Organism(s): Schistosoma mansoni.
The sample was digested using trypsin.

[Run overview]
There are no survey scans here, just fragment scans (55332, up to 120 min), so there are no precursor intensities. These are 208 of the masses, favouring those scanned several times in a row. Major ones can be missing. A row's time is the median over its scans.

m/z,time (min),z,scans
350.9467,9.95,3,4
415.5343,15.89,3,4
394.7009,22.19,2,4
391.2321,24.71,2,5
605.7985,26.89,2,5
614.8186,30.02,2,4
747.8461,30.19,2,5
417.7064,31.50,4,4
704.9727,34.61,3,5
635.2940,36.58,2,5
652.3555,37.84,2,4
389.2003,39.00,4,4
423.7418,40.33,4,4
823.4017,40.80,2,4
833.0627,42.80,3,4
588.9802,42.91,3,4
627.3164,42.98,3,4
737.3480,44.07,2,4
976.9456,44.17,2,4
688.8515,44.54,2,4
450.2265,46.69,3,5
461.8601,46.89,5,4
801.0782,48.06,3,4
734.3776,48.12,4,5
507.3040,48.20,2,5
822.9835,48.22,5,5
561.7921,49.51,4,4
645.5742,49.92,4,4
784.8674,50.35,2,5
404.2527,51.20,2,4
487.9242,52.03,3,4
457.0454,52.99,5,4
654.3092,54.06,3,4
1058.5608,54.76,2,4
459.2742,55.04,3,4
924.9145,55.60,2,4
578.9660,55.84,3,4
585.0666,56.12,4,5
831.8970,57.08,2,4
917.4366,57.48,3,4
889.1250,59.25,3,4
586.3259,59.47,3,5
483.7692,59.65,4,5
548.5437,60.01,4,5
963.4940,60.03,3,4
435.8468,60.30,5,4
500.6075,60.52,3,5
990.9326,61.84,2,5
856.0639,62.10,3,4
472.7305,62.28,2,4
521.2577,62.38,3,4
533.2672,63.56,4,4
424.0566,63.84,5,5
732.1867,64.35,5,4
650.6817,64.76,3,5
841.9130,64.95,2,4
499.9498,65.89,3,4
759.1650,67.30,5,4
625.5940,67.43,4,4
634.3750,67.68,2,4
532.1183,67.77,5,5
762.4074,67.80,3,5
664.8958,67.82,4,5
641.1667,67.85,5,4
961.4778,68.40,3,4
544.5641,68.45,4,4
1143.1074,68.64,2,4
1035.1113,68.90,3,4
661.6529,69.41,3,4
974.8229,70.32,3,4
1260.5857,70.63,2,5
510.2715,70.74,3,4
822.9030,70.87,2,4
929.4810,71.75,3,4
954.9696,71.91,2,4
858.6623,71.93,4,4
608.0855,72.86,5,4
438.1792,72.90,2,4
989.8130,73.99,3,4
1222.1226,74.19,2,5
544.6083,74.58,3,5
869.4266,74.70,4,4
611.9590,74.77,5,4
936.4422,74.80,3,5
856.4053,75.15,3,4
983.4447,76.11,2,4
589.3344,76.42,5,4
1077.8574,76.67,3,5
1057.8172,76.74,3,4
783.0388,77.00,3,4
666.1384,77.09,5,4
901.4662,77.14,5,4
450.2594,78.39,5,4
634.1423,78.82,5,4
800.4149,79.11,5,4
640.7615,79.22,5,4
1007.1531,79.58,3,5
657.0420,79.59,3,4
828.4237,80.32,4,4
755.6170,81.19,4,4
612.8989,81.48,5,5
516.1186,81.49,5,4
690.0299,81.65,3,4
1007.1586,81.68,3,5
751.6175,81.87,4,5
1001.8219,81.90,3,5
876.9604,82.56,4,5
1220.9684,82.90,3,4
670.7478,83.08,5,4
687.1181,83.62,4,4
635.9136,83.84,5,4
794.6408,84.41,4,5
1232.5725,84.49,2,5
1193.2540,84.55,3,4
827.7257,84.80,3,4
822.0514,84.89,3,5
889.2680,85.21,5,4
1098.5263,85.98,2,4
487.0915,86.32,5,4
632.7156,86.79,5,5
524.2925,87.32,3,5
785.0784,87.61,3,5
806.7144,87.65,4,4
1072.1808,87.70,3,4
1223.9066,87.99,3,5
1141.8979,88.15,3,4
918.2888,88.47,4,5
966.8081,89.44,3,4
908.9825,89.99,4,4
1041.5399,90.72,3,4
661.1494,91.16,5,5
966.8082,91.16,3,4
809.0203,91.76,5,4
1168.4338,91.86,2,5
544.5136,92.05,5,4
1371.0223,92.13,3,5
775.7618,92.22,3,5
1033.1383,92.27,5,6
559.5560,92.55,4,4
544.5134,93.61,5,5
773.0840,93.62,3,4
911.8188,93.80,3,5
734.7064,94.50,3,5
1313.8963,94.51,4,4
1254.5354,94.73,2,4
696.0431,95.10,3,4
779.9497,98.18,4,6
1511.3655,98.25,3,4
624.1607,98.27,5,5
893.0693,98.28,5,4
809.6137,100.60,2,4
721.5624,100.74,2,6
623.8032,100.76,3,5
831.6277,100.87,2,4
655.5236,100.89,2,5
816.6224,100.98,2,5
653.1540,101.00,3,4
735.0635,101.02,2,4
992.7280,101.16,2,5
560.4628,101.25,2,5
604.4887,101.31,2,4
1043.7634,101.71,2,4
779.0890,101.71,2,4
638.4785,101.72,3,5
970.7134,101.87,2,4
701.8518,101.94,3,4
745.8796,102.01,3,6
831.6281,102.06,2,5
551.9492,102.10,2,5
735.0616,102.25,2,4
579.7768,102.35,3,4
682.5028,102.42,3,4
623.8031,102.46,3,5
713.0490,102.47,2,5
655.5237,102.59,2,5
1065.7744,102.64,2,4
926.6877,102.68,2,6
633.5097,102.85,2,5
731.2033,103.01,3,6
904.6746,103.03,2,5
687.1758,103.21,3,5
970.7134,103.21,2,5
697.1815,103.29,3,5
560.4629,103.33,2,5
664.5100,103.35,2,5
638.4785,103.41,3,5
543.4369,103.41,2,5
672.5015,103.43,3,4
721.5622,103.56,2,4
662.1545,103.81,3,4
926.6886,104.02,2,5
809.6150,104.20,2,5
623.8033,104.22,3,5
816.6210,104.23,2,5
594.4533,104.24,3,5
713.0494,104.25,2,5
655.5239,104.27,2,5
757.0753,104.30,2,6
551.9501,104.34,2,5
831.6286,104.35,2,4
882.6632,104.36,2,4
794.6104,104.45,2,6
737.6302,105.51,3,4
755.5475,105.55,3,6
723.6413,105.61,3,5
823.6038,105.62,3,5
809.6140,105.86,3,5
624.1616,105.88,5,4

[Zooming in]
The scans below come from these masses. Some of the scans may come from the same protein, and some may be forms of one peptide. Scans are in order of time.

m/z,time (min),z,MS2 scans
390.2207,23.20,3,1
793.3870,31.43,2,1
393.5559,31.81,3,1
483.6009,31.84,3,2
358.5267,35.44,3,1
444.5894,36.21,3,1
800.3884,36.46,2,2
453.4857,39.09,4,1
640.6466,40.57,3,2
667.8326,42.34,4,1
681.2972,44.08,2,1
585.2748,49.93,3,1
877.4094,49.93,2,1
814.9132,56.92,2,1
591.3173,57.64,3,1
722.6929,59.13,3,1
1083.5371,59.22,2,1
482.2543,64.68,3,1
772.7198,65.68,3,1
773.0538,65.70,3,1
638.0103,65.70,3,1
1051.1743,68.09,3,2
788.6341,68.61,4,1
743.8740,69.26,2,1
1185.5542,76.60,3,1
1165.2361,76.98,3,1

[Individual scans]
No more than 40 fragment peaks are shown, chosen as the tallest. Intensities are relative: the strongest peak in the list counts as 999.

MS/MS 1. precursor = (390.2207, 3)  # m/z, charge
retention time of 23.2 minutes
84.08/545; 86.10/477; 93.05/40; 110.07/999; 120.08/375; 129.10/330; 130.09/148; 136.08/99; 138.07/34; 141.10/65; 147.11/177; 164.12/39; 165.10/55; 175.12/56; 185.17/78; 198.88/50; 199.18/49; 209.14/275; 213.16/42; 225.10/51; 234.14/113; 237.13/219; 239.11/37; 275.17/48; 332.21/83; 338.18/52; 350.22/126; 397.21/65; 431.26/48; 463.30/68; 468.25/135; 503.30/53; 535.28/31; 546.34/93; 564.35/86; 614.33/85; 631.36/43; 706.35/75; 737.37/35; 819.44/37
Candidate: HVIITHAYSK
Confidence: confident
Alternatives: -
Source protein: Rab GTPase domain-containing protein (A0A3Q0KDD7)
Peak annotations: 147.11 is y(1), 234.14 is y(2), 397.21 is y(3), 468.25 is y(4), 706.35 is y(6), 819.44 is y(7), 237.13 is b(2), 350.22 is b(3), 463.30 is b(4), 564.35 is b(5), 129.10 is y(1)-H2O, 130.09 is y(1)-NH3, 332.21 is b(3)-H2O, 546.34 is b(5)-H2O, 209.14 is a(2), 185.17 is int(VI-CO), 213.16 is int(VI), 239.11 is int(TH), 84.08 is imm. K-NH3, 86.10 is imm. L/I, 110.07 is imm. H, 136.08 is imm. Y

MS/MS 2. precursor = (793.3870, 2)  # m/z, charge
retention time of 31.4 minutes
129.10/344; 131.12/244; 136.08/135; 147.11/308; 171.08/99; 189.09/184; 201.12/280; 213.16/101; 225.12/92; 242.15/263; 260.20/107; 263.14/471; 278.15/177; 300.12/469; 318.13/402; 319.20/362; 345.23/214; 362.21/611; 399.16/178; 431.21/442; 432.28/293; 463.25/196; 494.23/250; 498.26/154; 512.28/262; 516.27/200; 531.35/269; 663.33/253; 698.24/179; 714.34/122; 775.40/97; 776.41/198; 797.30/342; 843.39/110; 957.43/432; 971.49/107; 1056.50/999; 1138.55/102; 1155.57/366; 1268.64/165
Candidate: TSELVVNESDHDIK
Confidence: confident
Alternatives: -
Source protein: Rab GTPase domain-containing protein (A0A3Q0KDD7)
Peak annotations: 147.11 is y(1), 260.20 is y(2), 512.28 is y(4), 714.34 is y(6), 843.39 is y(7), 957.43 is y(8), 1056.50 is y(9), 1155.57 is y(10), 1268.64 is y(11), 189.09 is b(2), 318.13 is b(3), 431.21 is b(4), 129.10 is y(1)-H2O, 171.08 is b(2)-H2O, 300.12 is b(3)-H2O, 213.16 is int(LV)

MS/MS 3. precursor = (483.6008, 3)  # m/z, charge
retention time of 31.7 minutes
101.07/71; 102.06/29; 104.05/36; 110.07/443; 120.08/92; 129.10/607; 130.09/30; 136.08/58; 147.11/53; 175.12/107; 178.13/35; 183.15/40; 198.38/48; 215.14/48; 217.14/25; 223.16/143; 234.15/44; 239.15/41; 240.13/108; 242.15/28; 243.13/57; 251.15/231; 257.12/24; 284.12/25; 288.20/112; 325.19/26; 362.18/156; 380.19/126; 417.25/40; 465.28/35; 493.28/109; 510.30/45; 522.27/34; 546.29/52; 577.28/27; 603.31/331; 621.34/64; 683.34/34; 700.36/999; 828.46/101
Candidate: HLELQKPGEELR
Confidence: confident
Alternatives: -
Source protein: Rab GTPase domain-containing protein (A0A3Q0KDD7)
Peak annotations: 175.12 is y(1), 288.20 is y(2), 417.25 is y(3), 546.29 is y(4), 603.31 is y(5), 700.36 is y(6), 828.46 is y(7), 251.15 is b(2), 380.19 is b(3), 493.28 is b(4), 621.34 is b(5), 683.34 is y(6)-NH3, 362.18 is b(3)-H2O, 223.16 is a(2), 465.28 is a(4), 215.14 is int(LE-CO), 242.15 is int(LQ), 243.13 is int(LE), 284.12 is int(PGE), 101.07 is imm. Q, 102.06 is imm. E, 110.07 is imm. H

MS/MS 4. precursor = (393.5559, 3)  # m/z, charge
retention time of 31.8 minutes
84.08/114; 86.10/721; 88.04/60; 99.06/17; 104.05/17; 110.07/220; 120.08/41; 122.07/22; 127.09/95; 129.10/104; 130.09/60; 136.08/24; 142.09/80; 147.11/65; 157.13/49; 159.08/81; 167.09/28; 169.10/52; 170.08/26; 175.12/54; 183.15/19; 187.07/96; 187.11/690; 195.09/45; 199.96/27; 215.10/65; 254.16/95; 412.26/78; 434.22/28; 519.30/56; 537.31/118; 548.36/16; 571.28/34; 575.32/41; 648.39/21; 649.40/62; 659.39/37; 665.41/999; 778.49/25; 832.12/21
Candidate: DVDAIPRPPAK
Confidence: confident
Alternatives: -
Source protein: Lissencephaly-1 homolog (Smp_129340, C4Q0P6)
Peak annotations: 147.11 is y(1), 412.26 is y(4), 665.41 is y(6), 778.49 is y(7), 215.10 is b(2), 129.10 is y(1)-H2O, 130.09 is y(1)-NH3, 648.39 is y(6)-NH3, 88.04 is a(1), 187.11 is a(2), 159.08 is int(DA-CO), 169.10 is int(PA), 187.07 is int(DA), 254.16 is int(PR), 519.30 is int(PRPPA), 84.08 is imm. K-NH3, 86.10 is imm. L/I

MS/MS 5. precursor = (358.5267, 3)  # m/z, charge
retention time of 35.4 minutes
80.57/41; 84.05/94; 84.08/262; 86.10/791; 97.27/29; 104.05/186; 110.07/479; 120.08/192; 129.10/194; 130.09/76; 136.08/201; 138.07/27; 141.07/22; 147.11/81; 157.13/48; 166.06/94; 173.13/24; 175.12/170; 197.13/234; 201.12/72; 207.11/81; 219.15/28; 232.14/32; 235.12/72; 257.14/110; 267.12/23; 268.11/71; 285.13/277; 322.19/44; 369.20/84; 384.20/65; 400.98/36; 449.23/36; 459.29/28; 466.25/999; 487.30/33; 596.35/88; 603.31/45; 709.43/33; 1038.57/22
Candidate: [Gln->pyro-Glu]-QLVFHPHGR
Confidence: confident
Alternatives: -
Source protein: Lissencephaly-1 homolog (Smp_129340, C4Q0P6)
Peak annotations: 175.12 is y(1), 232.14 is y(2), 369.20 is y(3), 466.25 is y(4), 603.31 is y(5), 449.23 is y(4)-NH3, 207.11 is b(2)-H2O, 84.05 is a(1), 197.13 is a(2), 235.12 is int(HP), 257.14 is int(FH-CO), 285.13 is int(FH), 384.20 is int(VFH), 86.10 is imm. L/I, 110.07 is imm. H, 120.08 is imm. F

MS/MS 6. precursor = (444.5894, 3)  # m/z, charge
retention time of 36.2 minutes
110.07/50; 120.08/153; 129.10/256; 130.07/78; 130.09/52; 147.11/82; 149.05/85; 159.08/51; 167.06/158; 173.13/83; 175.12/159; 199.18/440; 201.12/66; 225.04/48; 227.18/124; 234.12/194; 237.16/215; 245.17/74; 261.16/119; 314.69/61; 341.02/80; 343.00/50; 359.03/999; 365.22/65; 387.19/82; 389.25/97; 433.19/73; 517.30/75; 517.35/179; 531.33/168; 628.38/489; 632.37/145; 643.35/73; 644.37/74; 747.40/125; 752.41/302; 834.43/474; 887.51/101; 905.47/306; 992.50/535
Candidate: LLLSASDDKTIR
Confidence: confident
Alternatives: -
Source protein: Lissencephaly-1 homolog (Smp_129340, C4Q0P6)
Peak annotations: 175.12 is y(1), 389.25 is y(3), 517.35 is y(4), 632.37 is y(5), 747.40 is y(6), 834.43 is y(7), 905.47 is y(8), 992.50 is y(9), 227.18 is b(2), 199.18 is a(2)

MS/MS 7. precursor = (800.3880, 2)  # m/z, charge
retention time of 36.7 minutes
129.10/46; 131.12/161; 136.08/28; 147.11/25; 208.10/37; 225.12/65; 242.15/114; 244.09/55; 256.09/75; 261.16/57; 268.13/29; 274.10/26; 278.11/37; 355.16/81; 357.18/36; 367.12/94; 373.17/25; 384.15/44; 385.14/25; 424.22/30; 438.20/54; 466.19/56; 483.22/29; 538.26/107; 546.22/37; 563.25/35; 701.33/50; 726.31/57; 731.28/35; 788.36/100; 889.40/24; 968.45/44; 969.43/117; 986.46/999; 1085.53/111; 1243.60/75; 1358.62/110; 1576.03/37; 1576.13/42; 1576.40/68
Candidate: LQN[Deamidated]GTVPTSYNYNK
Confidence: confident
Alternatives: -
Source protein: Rab GTPase domain-containing protein (A0A3Q0KDD7)
Peak annotations: 147.11 is y(1), 261.16 is y(2), 424.22 is y(3), 538.26 is y(4), 701.33 is y(5), 788.36 is y(6), 889.40 is y(7), 986.46 is y(8), 1085.53 is y(9), 1243.60 is y(11), 1358.62 is y(12), 242.15 is b(2), 357.18 is b(3), 129.10 is y(1)-H2O, 968.45 is y(8)-H2O, 969.43 is y(8)-NH3, 225.12 is b(2)-NH3, 244.09 is int(QN[Deamidated]), 256.09 is int(N[Deamidated]GT-H2O), 274.10 is int(N[Deamidated]GT), 278.11 is int(YN), 373.17 is int(N[Deamidated]GTV), 466.19 is int(TSYN), 563.25 is int(PTSYN), 726.31 is int(PTSYNY), 136.08 is imm. Y

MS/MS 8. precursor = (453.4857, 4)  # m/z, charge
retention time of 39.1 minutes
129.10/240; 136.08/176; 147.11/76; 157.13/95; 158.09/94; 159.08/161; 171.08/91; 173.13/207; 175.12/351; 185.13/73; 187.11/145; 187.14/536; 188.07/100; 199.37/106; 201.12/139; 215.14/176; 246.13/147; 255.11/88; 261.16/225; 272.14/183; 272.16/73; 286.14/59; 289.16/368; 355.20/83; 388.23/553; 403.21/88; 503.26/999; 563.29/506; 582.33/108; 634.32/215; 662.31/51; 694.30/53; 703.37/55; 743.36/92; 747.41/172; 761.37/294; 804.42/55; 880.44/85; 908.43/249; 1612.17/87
Candidate: TLNAHSHFVTSLDVNR
Confidence: confident
Alternatives: -
Source protein: Lissencephaly-1 homolog (Smp_129340, C4Q0P6)
Peak annotations: 175.12 is y(1), 289.16 is y(2), 388.23 is y(3), 503.26 is y(4), 703.37 is y(6), 804.42 is y(7), 215.14 is b(2), 761.37 is b(7), 908.43 is b(8), 158.09 is y(1)-NH3, 272.14 is y(2)-NH3, 743.36 is b(7)-H2O, 187.14 is a(2), 880.44 is a(8), 173.13 is int(VT-CO), 201.12 is int(VT)

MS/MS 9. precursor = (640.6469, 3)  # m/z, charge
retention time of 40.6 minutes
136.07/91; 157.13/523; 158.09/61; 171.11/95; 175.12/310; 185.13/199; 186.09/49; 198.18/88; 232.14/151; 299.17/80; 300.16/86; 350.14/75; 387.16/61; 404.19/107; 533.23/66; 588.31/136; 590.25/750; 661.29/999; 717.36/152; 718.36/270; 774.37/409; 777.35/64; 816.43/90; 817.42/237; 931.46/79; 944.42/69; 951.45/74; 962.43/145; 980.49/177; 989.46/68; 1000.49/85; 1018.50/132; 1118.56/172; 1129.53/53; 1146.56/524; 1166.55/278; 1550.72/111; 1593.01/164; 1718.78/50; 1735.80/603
Candidate: ALNAFREESQLAGENDR
Confidence: confident
Alternatives: -
Source protein: Lissencephaly-1 homolog (Smp_129340, C4Q0P6)
Peak annotations: 175.12 is y(1), 404.19 is y(3), 533.23 is y(4), 590.25 is y(5), 661.29 is y(6), 774.37 is y(7), 989.46 is y(9), 1550.72 is y(13), 1735.80 is y(15), 185.13 is b(2), 299.17 is b(3), 931.46 is b(8), 1018.50 is b(9), 1146.56 is b(10), 158.09 is y(1)-NH3, 387.16 is y(3)-NH3, 1718.78 is y(15)-NH3, 1000.49 is b(9)-H2O, 1129.53 is b(10)-NH3, 157.13 is a(2), 1118.56 is a(10), 186.09 is int(NA)

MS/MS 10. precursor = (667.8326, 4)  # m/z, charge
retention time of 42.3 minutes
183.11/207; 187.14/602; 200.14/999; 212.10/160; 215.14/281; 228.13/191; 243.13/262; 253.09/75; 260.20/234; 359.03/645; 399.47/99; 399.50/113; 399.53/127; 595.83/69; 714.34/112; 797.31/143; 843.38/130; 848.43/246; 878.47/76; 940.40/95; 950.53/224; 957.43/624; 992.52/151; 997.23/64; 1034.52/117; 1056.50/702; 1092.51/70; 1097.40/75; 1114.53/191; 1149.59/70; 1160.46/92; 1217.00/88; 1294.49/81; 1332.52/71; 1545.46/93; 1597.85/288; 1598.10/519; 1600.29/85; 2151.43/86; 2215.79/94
Against scan 2, this peptide measures about 1082.54 Da heavier. The peaks in common include that scan's y(2), y(6), y(7), y(8) and y(9).
Candidate: NISSPNLNDKTSELVVNESDHDIK
Confidence: fairly confident
Alternatives: -
Source protein: Rab GTPase domain-containing protein (A0A3Q0KDD7)
Peak annotations: 260.20 is y(2), 714.34 is y(6), 843.38 is y(7), 957.43 is y(8), 1056.50 is y(9), 228.13 is b(2), 940.40 is y(8)-NH3, 848.43 is y(15)-H2O++, 200.14 is a(2)

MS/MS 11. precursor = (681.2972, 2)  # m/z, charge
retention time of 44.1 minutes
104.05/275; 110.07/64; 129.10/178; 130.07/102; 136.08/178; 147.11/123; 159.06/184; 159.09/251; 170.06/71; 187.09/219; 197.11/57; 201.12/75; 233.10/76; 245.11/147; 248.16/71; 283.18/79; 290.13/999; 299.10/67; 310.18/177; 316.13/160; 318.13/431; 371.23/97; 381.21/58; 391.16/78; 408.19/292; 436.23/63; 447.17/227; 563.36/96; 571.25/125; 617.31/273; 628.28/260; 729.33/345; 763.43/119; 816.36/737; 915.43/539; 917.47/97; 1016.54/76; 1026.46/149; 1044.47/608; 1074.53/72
Candidate: MWEVSTGYC[Carbamidomethyl]TK
Confidence: confident
Alternatives: -
Source protein: Lissencephaly-1 homolog (Smp_129340, C4Q0P6)
Peak annotations: 147.11 is y(1), 248.16 is y(2), 408.19 is y(3), 571.25 is y(4), 628.28 is y(5), 729.33 is y(6), 816.36 is y(7), 915.43 is y(8), 1044.47 is y(9), 318.13 is b(2), 447.17 is b(3), 129.10 is y(1)-H2O, 391.16 is y(3)-NH3, 1026.46 is y(9)-H2O, 290.13 is a(2), 316.13 is int(WE), 104.05 is imm. M, 136.08 is imm. Y, 159.09 is imm. W

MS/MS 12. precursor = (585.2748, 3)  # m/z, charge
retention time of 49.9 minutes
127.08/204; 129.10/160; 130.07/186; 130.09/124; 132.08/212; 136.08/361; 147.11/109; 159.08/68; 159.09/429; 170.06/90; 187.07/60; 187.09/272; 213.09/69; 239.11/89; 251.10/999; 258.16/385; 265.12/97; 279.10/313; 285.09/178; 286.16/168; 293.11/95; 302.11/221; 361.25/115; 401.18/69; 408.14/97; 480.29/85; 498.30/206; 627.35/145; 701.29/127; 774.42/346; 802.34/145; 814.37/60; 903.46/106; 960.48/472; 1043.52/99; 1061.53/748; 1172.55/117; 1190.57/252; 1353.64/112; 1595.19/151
Candidate: VWDYETGEFEHTLK
Confidence: confident
Alternatives: -
Source protein: Lissencephaly-1 homolog (Smp_129340, C4Q0P6)
Peak annotations: 147.11 is y(1), 361.25 is y(3), 498.30 is y(4), 627.35 is y(5), 774.42 is y(6), 903.46 is y(7), 960.48 is y(8), 1061.53 is y(9), 1190.57 is y(10), 1353.64 is y(11), 286.16 is b(2), 401.18 is b(3), 129.10 is y(1)-H2O, 130.09 is y(1)-NH3, 480.29 is y(4)-H2O, 1043.52 is y(9)-H2O, 1172.55 is y(10)-H2O, 258.16 is a(2), 159.08 is int(TG), 187.07 is int(GE), 239.11 is int(HT), 251.10 is int(DY-CO), 265.12 is int(YE-CO), 279.10 is int(DY), 293.11 is int(YE), 302.11 is int(WD), 408.14 is int(DYE), 136.08 is imm. Y, 159.09 is imm. W

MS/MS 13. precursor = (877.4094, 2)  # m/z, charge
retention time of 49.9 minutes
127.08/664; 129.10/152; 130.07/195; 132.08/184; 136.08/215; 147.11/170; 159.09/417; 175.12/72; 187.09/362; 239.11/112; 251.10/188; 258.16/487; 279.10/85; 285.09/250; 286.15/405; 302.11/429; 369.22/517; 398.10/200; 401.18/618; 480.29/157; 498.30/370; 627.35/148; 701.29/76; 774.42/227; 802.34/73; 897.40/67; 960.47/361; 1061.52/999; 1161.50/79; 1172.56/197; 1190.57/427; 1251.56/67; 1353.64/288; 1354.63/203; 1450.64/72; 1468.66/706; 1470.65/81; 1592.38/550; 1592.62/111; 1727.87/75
The same neutral mass as scan 12, in a different charge state and at about the same time. Recurring here: that scan's y(1), y(4), y(5), y(6), y(8), y(9), y(10) and y(11).
Candidate: VWDYETGEFEHTLK
Confidence: confident
Alternatives: -
Source protein: Lissencephaly-1 homolog (Smp_129340, C4Q0P6)
Peak annotations: 147.11 is y(1), 498.30 is y(4), 627.35 is y(5), 774.42 is y(6), 960.47 is y(8), 1061.52 is y(9), 1190.57 is y(10), 1353.64 is y(11), 1468.66 is y(12), 286.15 is b(2), 401.18 is b(3), 129.10 is y(1)-H2O, 480.29 is y(4)-H2O, 1172.56 is y(10)-H2O, 1450.64 is y(12)-H2O, 258.16 is a(2), 239.11 is int(HT), 251.10 is int(DY-CO), 279.10 is int(DY), 302.11 is int(WD), 136.08 is imm. Y, 159.09 is imm. W

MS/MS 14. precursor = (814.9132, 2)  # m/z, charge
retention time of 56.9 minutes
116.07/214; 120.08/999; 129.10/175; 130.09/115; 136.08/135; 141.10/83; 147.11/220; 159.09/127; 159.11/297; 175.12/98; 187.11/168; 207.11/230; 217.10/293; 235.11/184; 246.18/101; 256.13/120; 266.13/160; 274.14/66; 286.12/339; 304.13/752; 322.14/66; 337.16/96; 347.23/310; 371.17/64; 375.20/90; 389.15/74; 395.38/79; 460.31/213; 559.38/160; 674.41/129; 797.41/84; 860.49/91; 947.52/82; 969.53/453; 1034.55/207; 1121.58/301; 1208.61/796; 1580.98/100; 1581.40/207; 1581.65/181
Candidate: FSSVSSSSWDVITVK
Confidence: confident
Alternatives: -
Source protein: ER membrane protein complex subunit 1 (A0A3Q0KBM3)
Peak annotations: 147.11 is y(1), 246.18 is y(2), 347.23 is y(3), 460.31 is y(4), 559.38 is y(5), 674.41 is y(6), 860.49 is y(7), 947.52 is y(8), 1034.55 is y(9), 1121.58 is y(10), 1208.61 is y(11), 235.11 is b(2), 322.14 is b(3), 129.10 is y(1)-H2O, 130.09 is y(1)-NH3, 217.10 is b(2)-H2O, 304.13 is b(3)-H2O, 207.11 is a(2), 159.11 is int(SV-CO), 187.11 is int(SV), 256.13 is int(SSV-H2O), 274.14 is int(SSV), 389.15 is int(SWD), 120.08 is imm. F, 159.09 is imm. W

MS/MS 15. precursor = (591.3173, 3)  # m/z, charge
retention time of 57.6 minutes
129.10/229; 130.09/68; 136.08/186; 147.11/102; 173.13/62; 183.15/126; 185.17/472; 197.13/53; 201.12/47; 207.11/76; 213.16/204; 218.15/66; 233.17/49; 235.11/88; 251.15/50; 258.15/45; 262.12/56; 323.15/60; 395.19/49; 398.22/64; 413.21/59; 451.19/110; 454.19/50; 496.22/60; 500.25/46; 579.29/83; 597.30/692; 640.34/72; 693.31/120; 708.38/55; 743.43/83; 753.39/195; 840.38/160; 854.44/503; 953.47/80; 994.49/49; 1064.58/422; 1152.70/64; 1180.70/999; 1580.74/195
Candidate: VLFSFNPITGVPSHEK
Confidence: confident
Alternatives: -
Source protein: ER membrane protein complex subunit 1 (A0A3Q0KBM3)
Peak annotations: 147.11 is y(1), 413.21 is y(3), 207.11 is y(3)++, 500.25 is y(4), 597.30 is y(5), 753.39 is y(7), 854.44 is y(8), 1064.58 is y(10), 213.16 is b(2), 708.38 is b(6), 129.10 is y(1)-H2O, 130.09 is y(1)-NH3, 258.15 is y(2)-H2O, 579.29 is y(5)-H2O, 185.17 is a(2), 197.13 is int(VP), 235.11 is int(FS), 262.12 is int(FN), 451.19 is int(PSHE), 496.22 is int(FSFN)
Probably mixed in: GHQMPAAFLVVASGLDKHGLDAK, 4+, precursor 591.32. Ions: 218.15 is y(2), 323.15 is b(3), 454.19 is b(4), 640.34 is y(6), 693.31 is b(7), 840.38 is b(8), 953.47 is b(9)

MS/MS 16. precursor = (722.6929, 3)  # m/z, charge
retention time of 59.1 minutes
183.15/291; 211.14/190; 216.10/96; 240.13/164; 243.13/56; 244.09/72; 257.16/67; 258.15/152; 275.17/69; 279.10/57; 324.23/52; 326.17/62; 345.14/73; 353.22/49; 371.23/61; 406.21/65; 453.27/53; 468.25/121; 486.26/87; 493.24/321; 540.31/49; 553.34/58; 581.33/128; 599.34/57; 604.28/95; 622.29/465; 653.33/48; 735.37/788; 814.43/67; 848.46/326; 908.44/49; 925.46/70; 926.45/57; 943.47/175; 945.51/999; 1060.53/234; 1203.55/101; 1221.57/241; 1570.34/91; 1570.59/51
Candidate: EKLDITNEYDPLIESMQK
Confidence: confident
Alternatives: -
Source protein: Rab GTPase domain-containing protein (A0A3Q0KDD7)
Peak annotations: 275.17 is y(2), 406.21 is y(3), 493.24 is y(4), 622.29 is y(5), 735.37 is y(6), 848.46 is y(7), 945.51 is y(8), 1060.53 is y(9), 258.15 is b(2), 371.23 is b(3), 486.26 is b(4), 599.34 is b(5), 814.43 is b(7), 943.47 is b(8), 1221.57 is b(10), 257.16 is y(2)-H2O, 604.28 is y(5)-H2O, 240.13 is b(2)-H2O, 353.22 is b(3)-H2O, 468.25 is b(4)-H2O, 581.33 is b(5)-H2O, 925.46 is b(8)-H2O, 926.45 is b(8)-NH3, 1203.55 is b(10)-H2O, 183.15 is int(PL-CO), 211.14 is int(PL), 216.10 is int(TN), 243.13 is int(IE), 244.09 is int(NE), 279.10 is int(YD), 324.23 is int(PLI), 326.17 is int(DPL), 345.14 is int(TNE), 453.27 is int(PLIE), 540.31 is int(PLIES)

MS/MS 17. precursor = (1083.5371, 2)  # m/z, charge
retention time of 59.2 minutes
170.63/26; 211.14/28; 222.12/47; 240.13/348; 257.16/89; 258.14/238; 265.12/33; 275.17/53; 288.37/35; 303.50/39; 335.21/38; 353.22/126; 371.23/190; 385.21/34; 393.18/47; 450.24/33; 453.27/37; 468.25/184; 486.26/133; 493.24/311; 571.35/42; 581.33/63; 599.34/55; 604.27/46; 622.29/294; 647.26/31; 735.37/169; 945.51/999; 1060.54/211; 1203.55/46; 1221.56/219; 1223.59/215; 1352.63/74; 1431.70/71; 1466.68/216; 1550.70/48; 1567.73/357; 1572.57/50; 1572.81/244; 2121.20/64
The same neutral mass as scan 16, in a different charge state and at about the same time. Shared peaks include scan 16's b(5), b(10), y(2), y(4), y(5), y(6), y(8) and y(9).
Candidate: EKLDITNEYDPLIESMQK
Confidence: confident
Alternatives: -
Source protein: Rab GTPase domain-containing protein (A0A3Q0KDD7)
Peak annotations: 275.17 is y(2), 493.24 is y(4), 622.29 is y(5), 735.37 is y(6), 945.51 is y(8), 1060.54 is y(9), 1223.59 is y(10), 1352.63 is y(11), 1466.68 is y(12), 1567.73 is y(13), 258.14 is b(2), 371.23 is b(3), 486.26 is b(4), 599.34 is b(5), 1221.56 is b(10), 1431.70 is b(12), 257.16 is y(2)-H2O, 604.27 is y(5)-H2O, 1550.70 is y(13)-NH3, 240.13 is b(2)-H2O, 353.22 is b(3)-H2O, 468.25 is b(4)-H2O, 581.33 is b(5)-H2O, 1203.55 is b(10)-H2O, 571.35 is a(5), 211.14 is int(PL), 453.27 is int(PLIE)

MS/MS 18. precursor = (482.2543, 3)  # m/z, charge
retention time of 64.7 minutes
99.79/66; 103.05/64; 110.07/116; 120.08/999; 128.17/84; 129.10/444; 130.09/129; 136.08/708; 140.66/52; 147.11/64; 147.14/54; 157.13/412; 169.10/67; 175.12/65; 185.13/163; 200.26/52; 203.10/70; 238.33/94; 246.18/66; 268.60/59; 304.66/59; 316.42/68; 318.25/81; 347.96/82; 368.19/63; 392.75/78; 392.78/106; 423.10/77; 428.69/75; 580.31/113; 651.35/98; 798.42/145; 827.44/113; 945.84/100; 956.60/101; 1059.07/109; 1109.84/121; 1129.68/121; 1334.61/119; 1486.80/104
Candidate: AIADYLFANGYVK
Confidence: confident
Alternatives: -
Source protein: Lissencephaly-1 homolog (Smp_129340, C4Q0P6)
Peak annotations: 147.11 is y(1), 246.18 is y(2), 580.31 is y(5), 651.35 is y(6), 798.42 is y(7), 185.13 is b(2), 129.10 is y(1)-H2O, 130.09 is y(1)-NH3, 157.13 is a(2), 120.08 is imm. F, 136.08 is imm. Y

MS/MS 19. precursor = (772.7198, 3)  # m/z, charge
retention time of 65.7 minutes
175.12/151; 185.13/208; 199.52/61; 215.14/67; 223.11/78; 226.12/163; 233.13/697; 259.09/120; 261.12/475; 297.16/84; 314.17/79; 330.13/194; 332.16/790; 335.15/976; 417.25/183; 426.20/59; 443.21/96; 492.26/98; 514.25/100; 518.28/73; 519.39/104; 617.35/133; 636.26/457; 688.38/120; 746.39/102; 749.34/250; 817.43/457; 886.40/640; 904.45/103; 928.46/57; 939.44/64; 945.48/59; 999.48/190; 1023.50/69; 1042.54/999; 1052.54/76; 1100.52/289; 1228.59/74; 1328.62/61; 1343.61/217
Candidate: LAPYAITGSVDQTIHIWDC[Carbamidomethyl]R
Confidence: confident
Alternatives: -
Source protein: Lissencephaly-1 homolog (Smp_129340, C4Q0P6)
Peak annotations: 175.12 is y(1), 335.15 is y(2), 636.26 is y(4), 749.34 is y(5), 886.40 is y(6), 999.48 is y(7), 1100.52 is y(8), 1228.59 is y(9), 1343.61 is y(10), 185.13 is b(2), 332.16 is int(APY)

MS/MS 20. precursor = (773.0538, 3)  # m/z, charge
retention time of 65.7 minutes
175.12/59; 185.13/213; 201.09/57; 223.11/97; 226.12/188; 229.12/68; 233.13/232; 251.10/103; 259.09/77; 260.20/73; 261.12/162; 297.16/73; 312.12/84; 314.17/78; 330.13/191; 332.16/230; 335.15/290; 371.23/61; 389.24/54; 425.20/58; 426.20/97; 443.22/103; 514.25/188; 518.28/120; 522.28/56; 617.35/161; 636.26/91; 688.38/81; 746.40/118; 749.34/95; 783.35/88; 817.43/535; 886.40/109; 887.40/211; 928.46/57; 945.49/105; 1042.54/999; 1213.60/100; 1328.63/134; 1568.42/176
Candidate: LAPYAITGSVDQTIHIWDC[Carbamidomethyl]R isolated at M+1
Confidence: fairly confident
Alternatives: -
Source protein: Lissencephaly-1 homolog (Smp_129340, C4Q0P6)
Peak annotations: 175.12 is y(1), 335.15 is y(2), 636.26 is y(4), 749.34 is y(5), 886.40 is y(6), 185.13 is b(2), 887.40 is y(6) isotope

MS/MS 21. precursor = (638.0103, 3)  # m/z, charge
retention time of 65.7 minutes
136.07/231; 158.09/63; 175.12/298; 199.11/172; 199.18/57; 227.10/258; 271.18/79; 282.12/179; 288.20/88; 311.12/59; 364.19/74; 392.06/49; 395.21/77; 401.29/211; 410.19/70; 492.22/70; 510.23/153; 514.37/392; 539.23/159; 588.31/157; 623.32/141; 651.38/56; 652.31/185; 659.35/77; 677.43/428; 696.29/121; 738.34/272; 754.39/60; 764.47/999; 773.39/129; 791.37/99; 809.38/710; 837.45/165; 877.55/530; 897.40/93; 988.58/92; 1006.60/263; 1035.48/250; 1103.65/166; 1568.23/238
Candidate: SGHLDIDAPELSYIIIR
Confidence: confident
Alternatives: -
Source protein: ER membrane protein complex subunit 1 (A0A3Q0KBM3)
Peak annotations: 175.12 is y(1), 288.20 is y(2), 401.29 is y(3), 514.37 is y(4), 677.43 is y(5), 764.47 is y(6), 877.55 is y(7), 1006.60 is y(8), 1103.65 is y(9), 282.12 is b(3), 395.21 is b(4), 510.23 is b(5), 623.32 is b(6), 738.34 is b(7), 809.38 is b(8), 1035.48 is b(10), 158.09 is y(1)-NH3, 271.18 is y(2)-NH3, 988.58 is y(8)-H2O, 492.22 is b(5)-H2O, 791.37 is b(8)-H2O, 199.11 is int(PE-CO), 227.10 is int(PE), 364.19 is int(LSY), 136.07 is imm. Y

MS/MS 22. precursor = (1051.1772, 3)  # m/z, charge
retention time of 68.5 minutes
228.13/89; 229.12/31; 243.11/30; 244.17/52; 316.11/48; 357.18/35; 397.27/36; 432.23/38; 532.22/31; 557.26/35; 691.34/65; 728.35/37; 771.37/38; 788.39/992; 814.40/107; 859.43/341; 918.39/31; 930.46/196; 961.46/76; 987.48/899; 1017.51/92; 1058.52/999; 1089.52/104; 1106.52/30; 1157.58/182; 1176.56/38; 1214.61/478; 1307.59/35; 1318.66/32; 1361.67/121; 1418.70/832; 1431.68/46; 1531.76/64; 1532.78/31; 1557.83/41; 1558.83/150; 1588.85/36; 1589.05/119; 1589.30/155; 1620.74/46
Candidate: LNEAEKEFQSMQNAIGFGVAGAAPGSGLSDR
Confidence: confident
Alternatives: -
Source protein: Lissencephaly-1 homolog (Smp_129340, C4Q0P6)
Peak annotations: 691.34 is y(7), 788.39 is y(8), 859.43 is y(9), 930.46 is y(10), 987.48 is y(11), 1058.52 is y(12), 1157.58 is y(13), 1214.61 is y(14), 1361.67 is y(15), 1418.70 is y(16), 228.13 is b(2), 357.18 is b(3), 557.26 is b(5), 814.40 is b(7), 961.46 is b(8), 1089.52 is b(9), 1176.56 is b(10), 1307.59 is b(11), 1620.74 is b(14), 771.37 is y(8)-NH3, 243.11 is int(QN)

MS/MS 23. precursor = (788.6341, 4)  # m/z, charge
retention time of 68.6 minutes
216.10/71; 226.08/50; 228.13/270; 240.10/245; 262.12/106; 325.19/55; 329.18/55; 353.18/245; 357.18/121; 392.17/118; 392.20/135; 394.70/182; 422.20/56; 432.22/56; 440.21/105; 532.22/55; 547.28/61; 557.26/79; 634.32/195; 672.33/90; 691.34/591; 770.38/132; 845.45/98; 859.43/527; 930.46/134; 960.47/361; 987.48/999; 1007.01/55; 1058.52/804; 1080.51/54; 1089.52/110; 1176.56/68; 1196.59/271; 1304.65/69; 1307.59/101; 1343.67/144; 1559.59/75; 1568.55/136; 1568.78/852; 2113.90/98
Same neutral mass as scan 22, in a different charge state and at about the same time. The peaks in common include scan 22's b(9), b(10), b(11), y(7), y(9), y(10), y(11) and y(12).
Candidate: LNEAEKEFQSMQNAIGFGVAGAAPGSGLSDR
Confidence: fairly confident
Alternatives: -
Source protein: Lissencephaly-1 homolog (Smp_129340, C4Q0P6)
Peak annotations: 547.28 is y(5), 634.32 is y(6), 691.34 is y(7), 394.70 is y(8)++, 859.43 is y(9), 930.46 is y(10), 987.48 is y(11), 1058.52 is y(12), 228.13 is b(2), 357.18 is b(3), 557.26 is b(5), 1089.52 is b(9), 1176.56 is b(10), 1307.59 is b(11), 770.38 is y(8)-H2O, 1196.59 is y(14)-H2O, 1343.67 is y(15)-H2O, 672.33 is y(15)-H2O++, 329.18 is a(3), 216.10 is int(QS), 262.12 is int(GFG)

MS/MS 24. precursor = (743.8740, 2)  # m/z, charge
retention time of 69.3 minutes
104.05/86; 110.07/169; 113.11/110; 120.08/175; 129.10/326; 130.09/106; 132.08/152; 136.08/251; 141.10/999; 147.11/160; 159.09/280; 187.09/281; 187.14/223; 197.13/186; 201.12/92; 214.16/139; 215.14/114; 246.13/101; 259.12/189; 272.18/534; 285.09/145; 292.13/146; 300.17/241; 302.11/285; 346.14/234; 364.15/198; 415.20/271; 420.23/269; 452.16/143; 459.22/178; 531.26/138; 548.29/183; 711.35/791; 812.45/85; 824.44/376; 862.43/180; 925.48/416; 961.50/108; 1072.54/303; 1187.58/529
Candidate: LWDFTIYQC[Carbamidomethyl]IK
Confidence: confident
Alternatives: -
Source protein: Lissencephaly-1 homolog (Smp_129340, C4Q0P6)
Peak annotations: 147.11 is y(1), 420.23 is y(3), 548.29 is y(4), 711.35 is y(5), 824.44 is y(6), 925.48 is y(7), 1072.54 is y(8), 1187.58 is y(9), 300.17 is b(2), 415.20 is b(3), 129.10 is y(1)-H2O, 130.09 is y(1)-NH3, 531.26 is y(4)-NH3, 272.18 is a(2), 187.14 is int(TI-CO), 197.13 is int(TI-H2O), 215.14 is int(TI), 292.13 is int(YQ), 302.11 is int(WD), 346.14 is int(DFT-H2O), 364.15 is int(DFT), 452.16 is int(YQC[Carbamidomethyl]), 120.08 is imm. F, 136.08 is imm. Y, 159.09 is imm. W

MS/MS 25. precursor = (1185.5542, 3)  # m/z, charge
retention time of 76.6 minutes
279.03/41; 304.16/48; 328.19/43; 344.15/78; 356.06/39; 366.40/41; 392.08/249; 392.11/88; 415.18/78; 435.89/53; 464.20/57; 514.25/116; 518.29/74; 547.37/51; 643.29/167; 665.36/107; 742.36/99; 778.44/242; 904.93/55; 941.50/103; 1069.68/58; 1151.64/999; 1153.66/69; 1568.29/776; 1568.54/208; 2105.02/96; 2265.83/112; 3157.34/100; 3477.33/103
Candidate: ADLDVEVYPSTC[Carbamidomethyl]TPTYSSSDSQPLYIFTIER
Confidence: fairly confident
Alternatives: -
Source protein: ER membrane protein complex subunit 1 (A0A3Q0KBM3)
Peak annotations: 304.16 is y(2), 518.29 is y(4), 665.36 is y(5), 778.44 is y(6), 941.50 is y(7), 1151.64 is y(9), 415.18 is b(4), 514.25 is b(5), 643.29 is b(6), 742.36 is b(7), 328.19 is int(LDV), 344.15 is int(DLD)

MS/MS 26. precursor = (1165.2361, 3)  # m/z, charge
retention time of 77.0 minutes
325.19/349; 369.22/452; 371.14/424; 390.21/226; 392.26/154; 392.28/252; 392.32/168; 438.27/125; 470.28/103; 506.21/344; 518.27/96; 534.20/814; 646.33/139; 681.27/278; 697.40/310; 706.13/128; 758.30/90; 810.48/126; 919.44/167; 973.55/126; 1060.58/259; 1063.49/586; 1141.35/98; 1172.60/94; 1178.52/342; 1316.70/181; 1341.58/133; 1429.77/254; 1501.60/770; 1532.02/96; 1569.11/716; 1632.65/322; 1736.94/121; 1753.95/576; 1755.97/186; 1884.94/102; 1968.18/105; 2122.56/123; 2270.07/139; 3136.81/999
Candidate: ASDVDGFC[Carbamidomethyl]SSTGENSLIPQVLQQSYILNTPPR
Confidence: fairly confident
Alternatives: -
Source protein: ER membrane protein complex subunit 1 (A0A3Q0KBM3)
Peak annotations: 369.22 is y(3), 470.28 is y(4), 697.40 is y(6), 810.48 is y(7), 973.55 is y(8), 1060.58 is y(9), 1316.70 is y(11), 1429.77 is y(12), 1753.95 is y(15), 1736.94 is y(15)-NH3, 325.19 is int(PQV), 438.27 is int(IPQV)

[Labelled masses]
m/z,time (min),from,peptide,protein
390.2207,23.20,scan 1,HVIITHAYSK,Rab GTPase domain-containing protein (A0A3Q0KDD7)
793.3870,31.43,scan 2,TSELVVNESDHDIK,Rab GTPase domain-containing protein (A0A3Q0KDD7)
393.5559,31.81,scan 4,DVDAIPRPPAK,Smp_129340
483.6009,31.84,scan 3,HLELQKPGEELR,Rab GTPase domain-containing protein (A0A3Q0KDD7)
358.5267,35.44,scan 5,[Gln->pyro-Glu]-QLVFHPHGR,Smp_129340
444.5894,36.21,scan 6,LLLSASDDKTIR,Smp_129340
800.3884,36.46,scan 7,LQN[Deamidated]GTVPTSYNYNK,Rab GTPase domain-containing protein (A0A3Q0KDD7)
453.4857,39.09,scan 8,TLNAHSHFVTSLDVNR,Smp_129340
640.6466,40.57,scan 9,ALNAFREESQLAGENDR,Smp_129340
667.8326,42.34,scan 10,NISSPNLNDKTSELVVNESDHDIK,Rab GTPase domain-containing protein (A0A3Q0KDD7)
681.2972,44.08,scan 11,MWEVSTGYC[Carbamidomethyl]TK,Smp_129340
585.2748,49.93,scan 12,VWDYETGEFEHTLK,Smp_129340
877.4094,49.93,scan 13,VWDYETGEFEHTLK,Smp_129340
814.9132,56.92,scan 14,FSSVSSSSWDVITVK,ER membrane protein complex subunit 1 (A0A3Q0KBM3)
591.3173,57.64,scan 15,VLFSFNPITGVPSHEK,ER membrane protein complex subunit 1 (A0A3Q0KBM3)
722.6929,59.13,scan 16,EKLDITNEYDPLIESMQK,Rab GTPase domain-containing protein (A0A3Q0KDD7)
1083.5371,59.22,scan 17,EKLDITNEYDPLIESMQK,Rab GTPase domain-containing protein (A0A3Q0KDD7)
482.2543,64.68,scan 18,AIADYLFANGYVK,Smp_129340
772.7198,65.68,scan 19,LAPYAITGSVDQTIHIWDC[Carbamidomethyl]R,Smp_129340
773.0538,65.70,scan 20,LAPYAITGSVDQTIHIWDC[Carbamidomethyl]R isolated at M+1,Smp_129340
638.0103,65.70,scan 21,SGHLDIDAPELSYIIIR,ER membrane protein complex subunit 1 (A0A3Q0KBM3)
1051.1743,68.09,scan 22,LNEAEKEFQSMQNAIGFGVAGAAPGSGLSDR,Smp_129340
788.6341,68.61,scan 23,LNEAEKEFQSMQNAIGFGVAGAAPGSGLSDR,Smp_129340
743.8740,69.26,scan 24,LWDFTIYQC[Carbamidomethyl]IK,Smp_129340
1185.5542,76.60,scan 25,ADLDVEVYPSTC[Carbamidomethyl]TPTYSSSDSQPLYIFTIER,ER membrane protein complex subunit 1 (A0A3Q0KBM3)
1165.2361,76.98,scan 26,ASDVDGFC[Carbamidomethyl]SSTGENSLIPQVLQQSYILNTPPR,ER membrane protein complex subunit 1 (A0A3Q0KBM3)

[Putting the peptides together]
- Scans 1, 2, 3, 7, 10, 16 and 17: 6 peptides of Rab GTPase domain-containing protein (A0A3Q0KDD7). These scans cover residues 50-61, 121-138, 223-246, 288-301 and 379-388 of its 396 residues.
- Scans 4, 5, 6, 8, 9, 11, 12, 13, 18, 19, 20, 22, 23 and 24: 11 peptides of Lissencephaly-1 homolog (Smp_129340, C4Q0P6). These scans cover residues 14-43, 70-100, 105-115, 148-161, 190-200, 232-242, 350-370 and 382-417 of its 417 residues.
- Scans 14, 15, 21, 25 and 26: 5 peptides of ER membrane protein complex subunit 1 (A0A3Q0KBM3). These scans cover residues 194-210, 271-285, 673-688, 724-754 and 956-987 of its 1137 residues.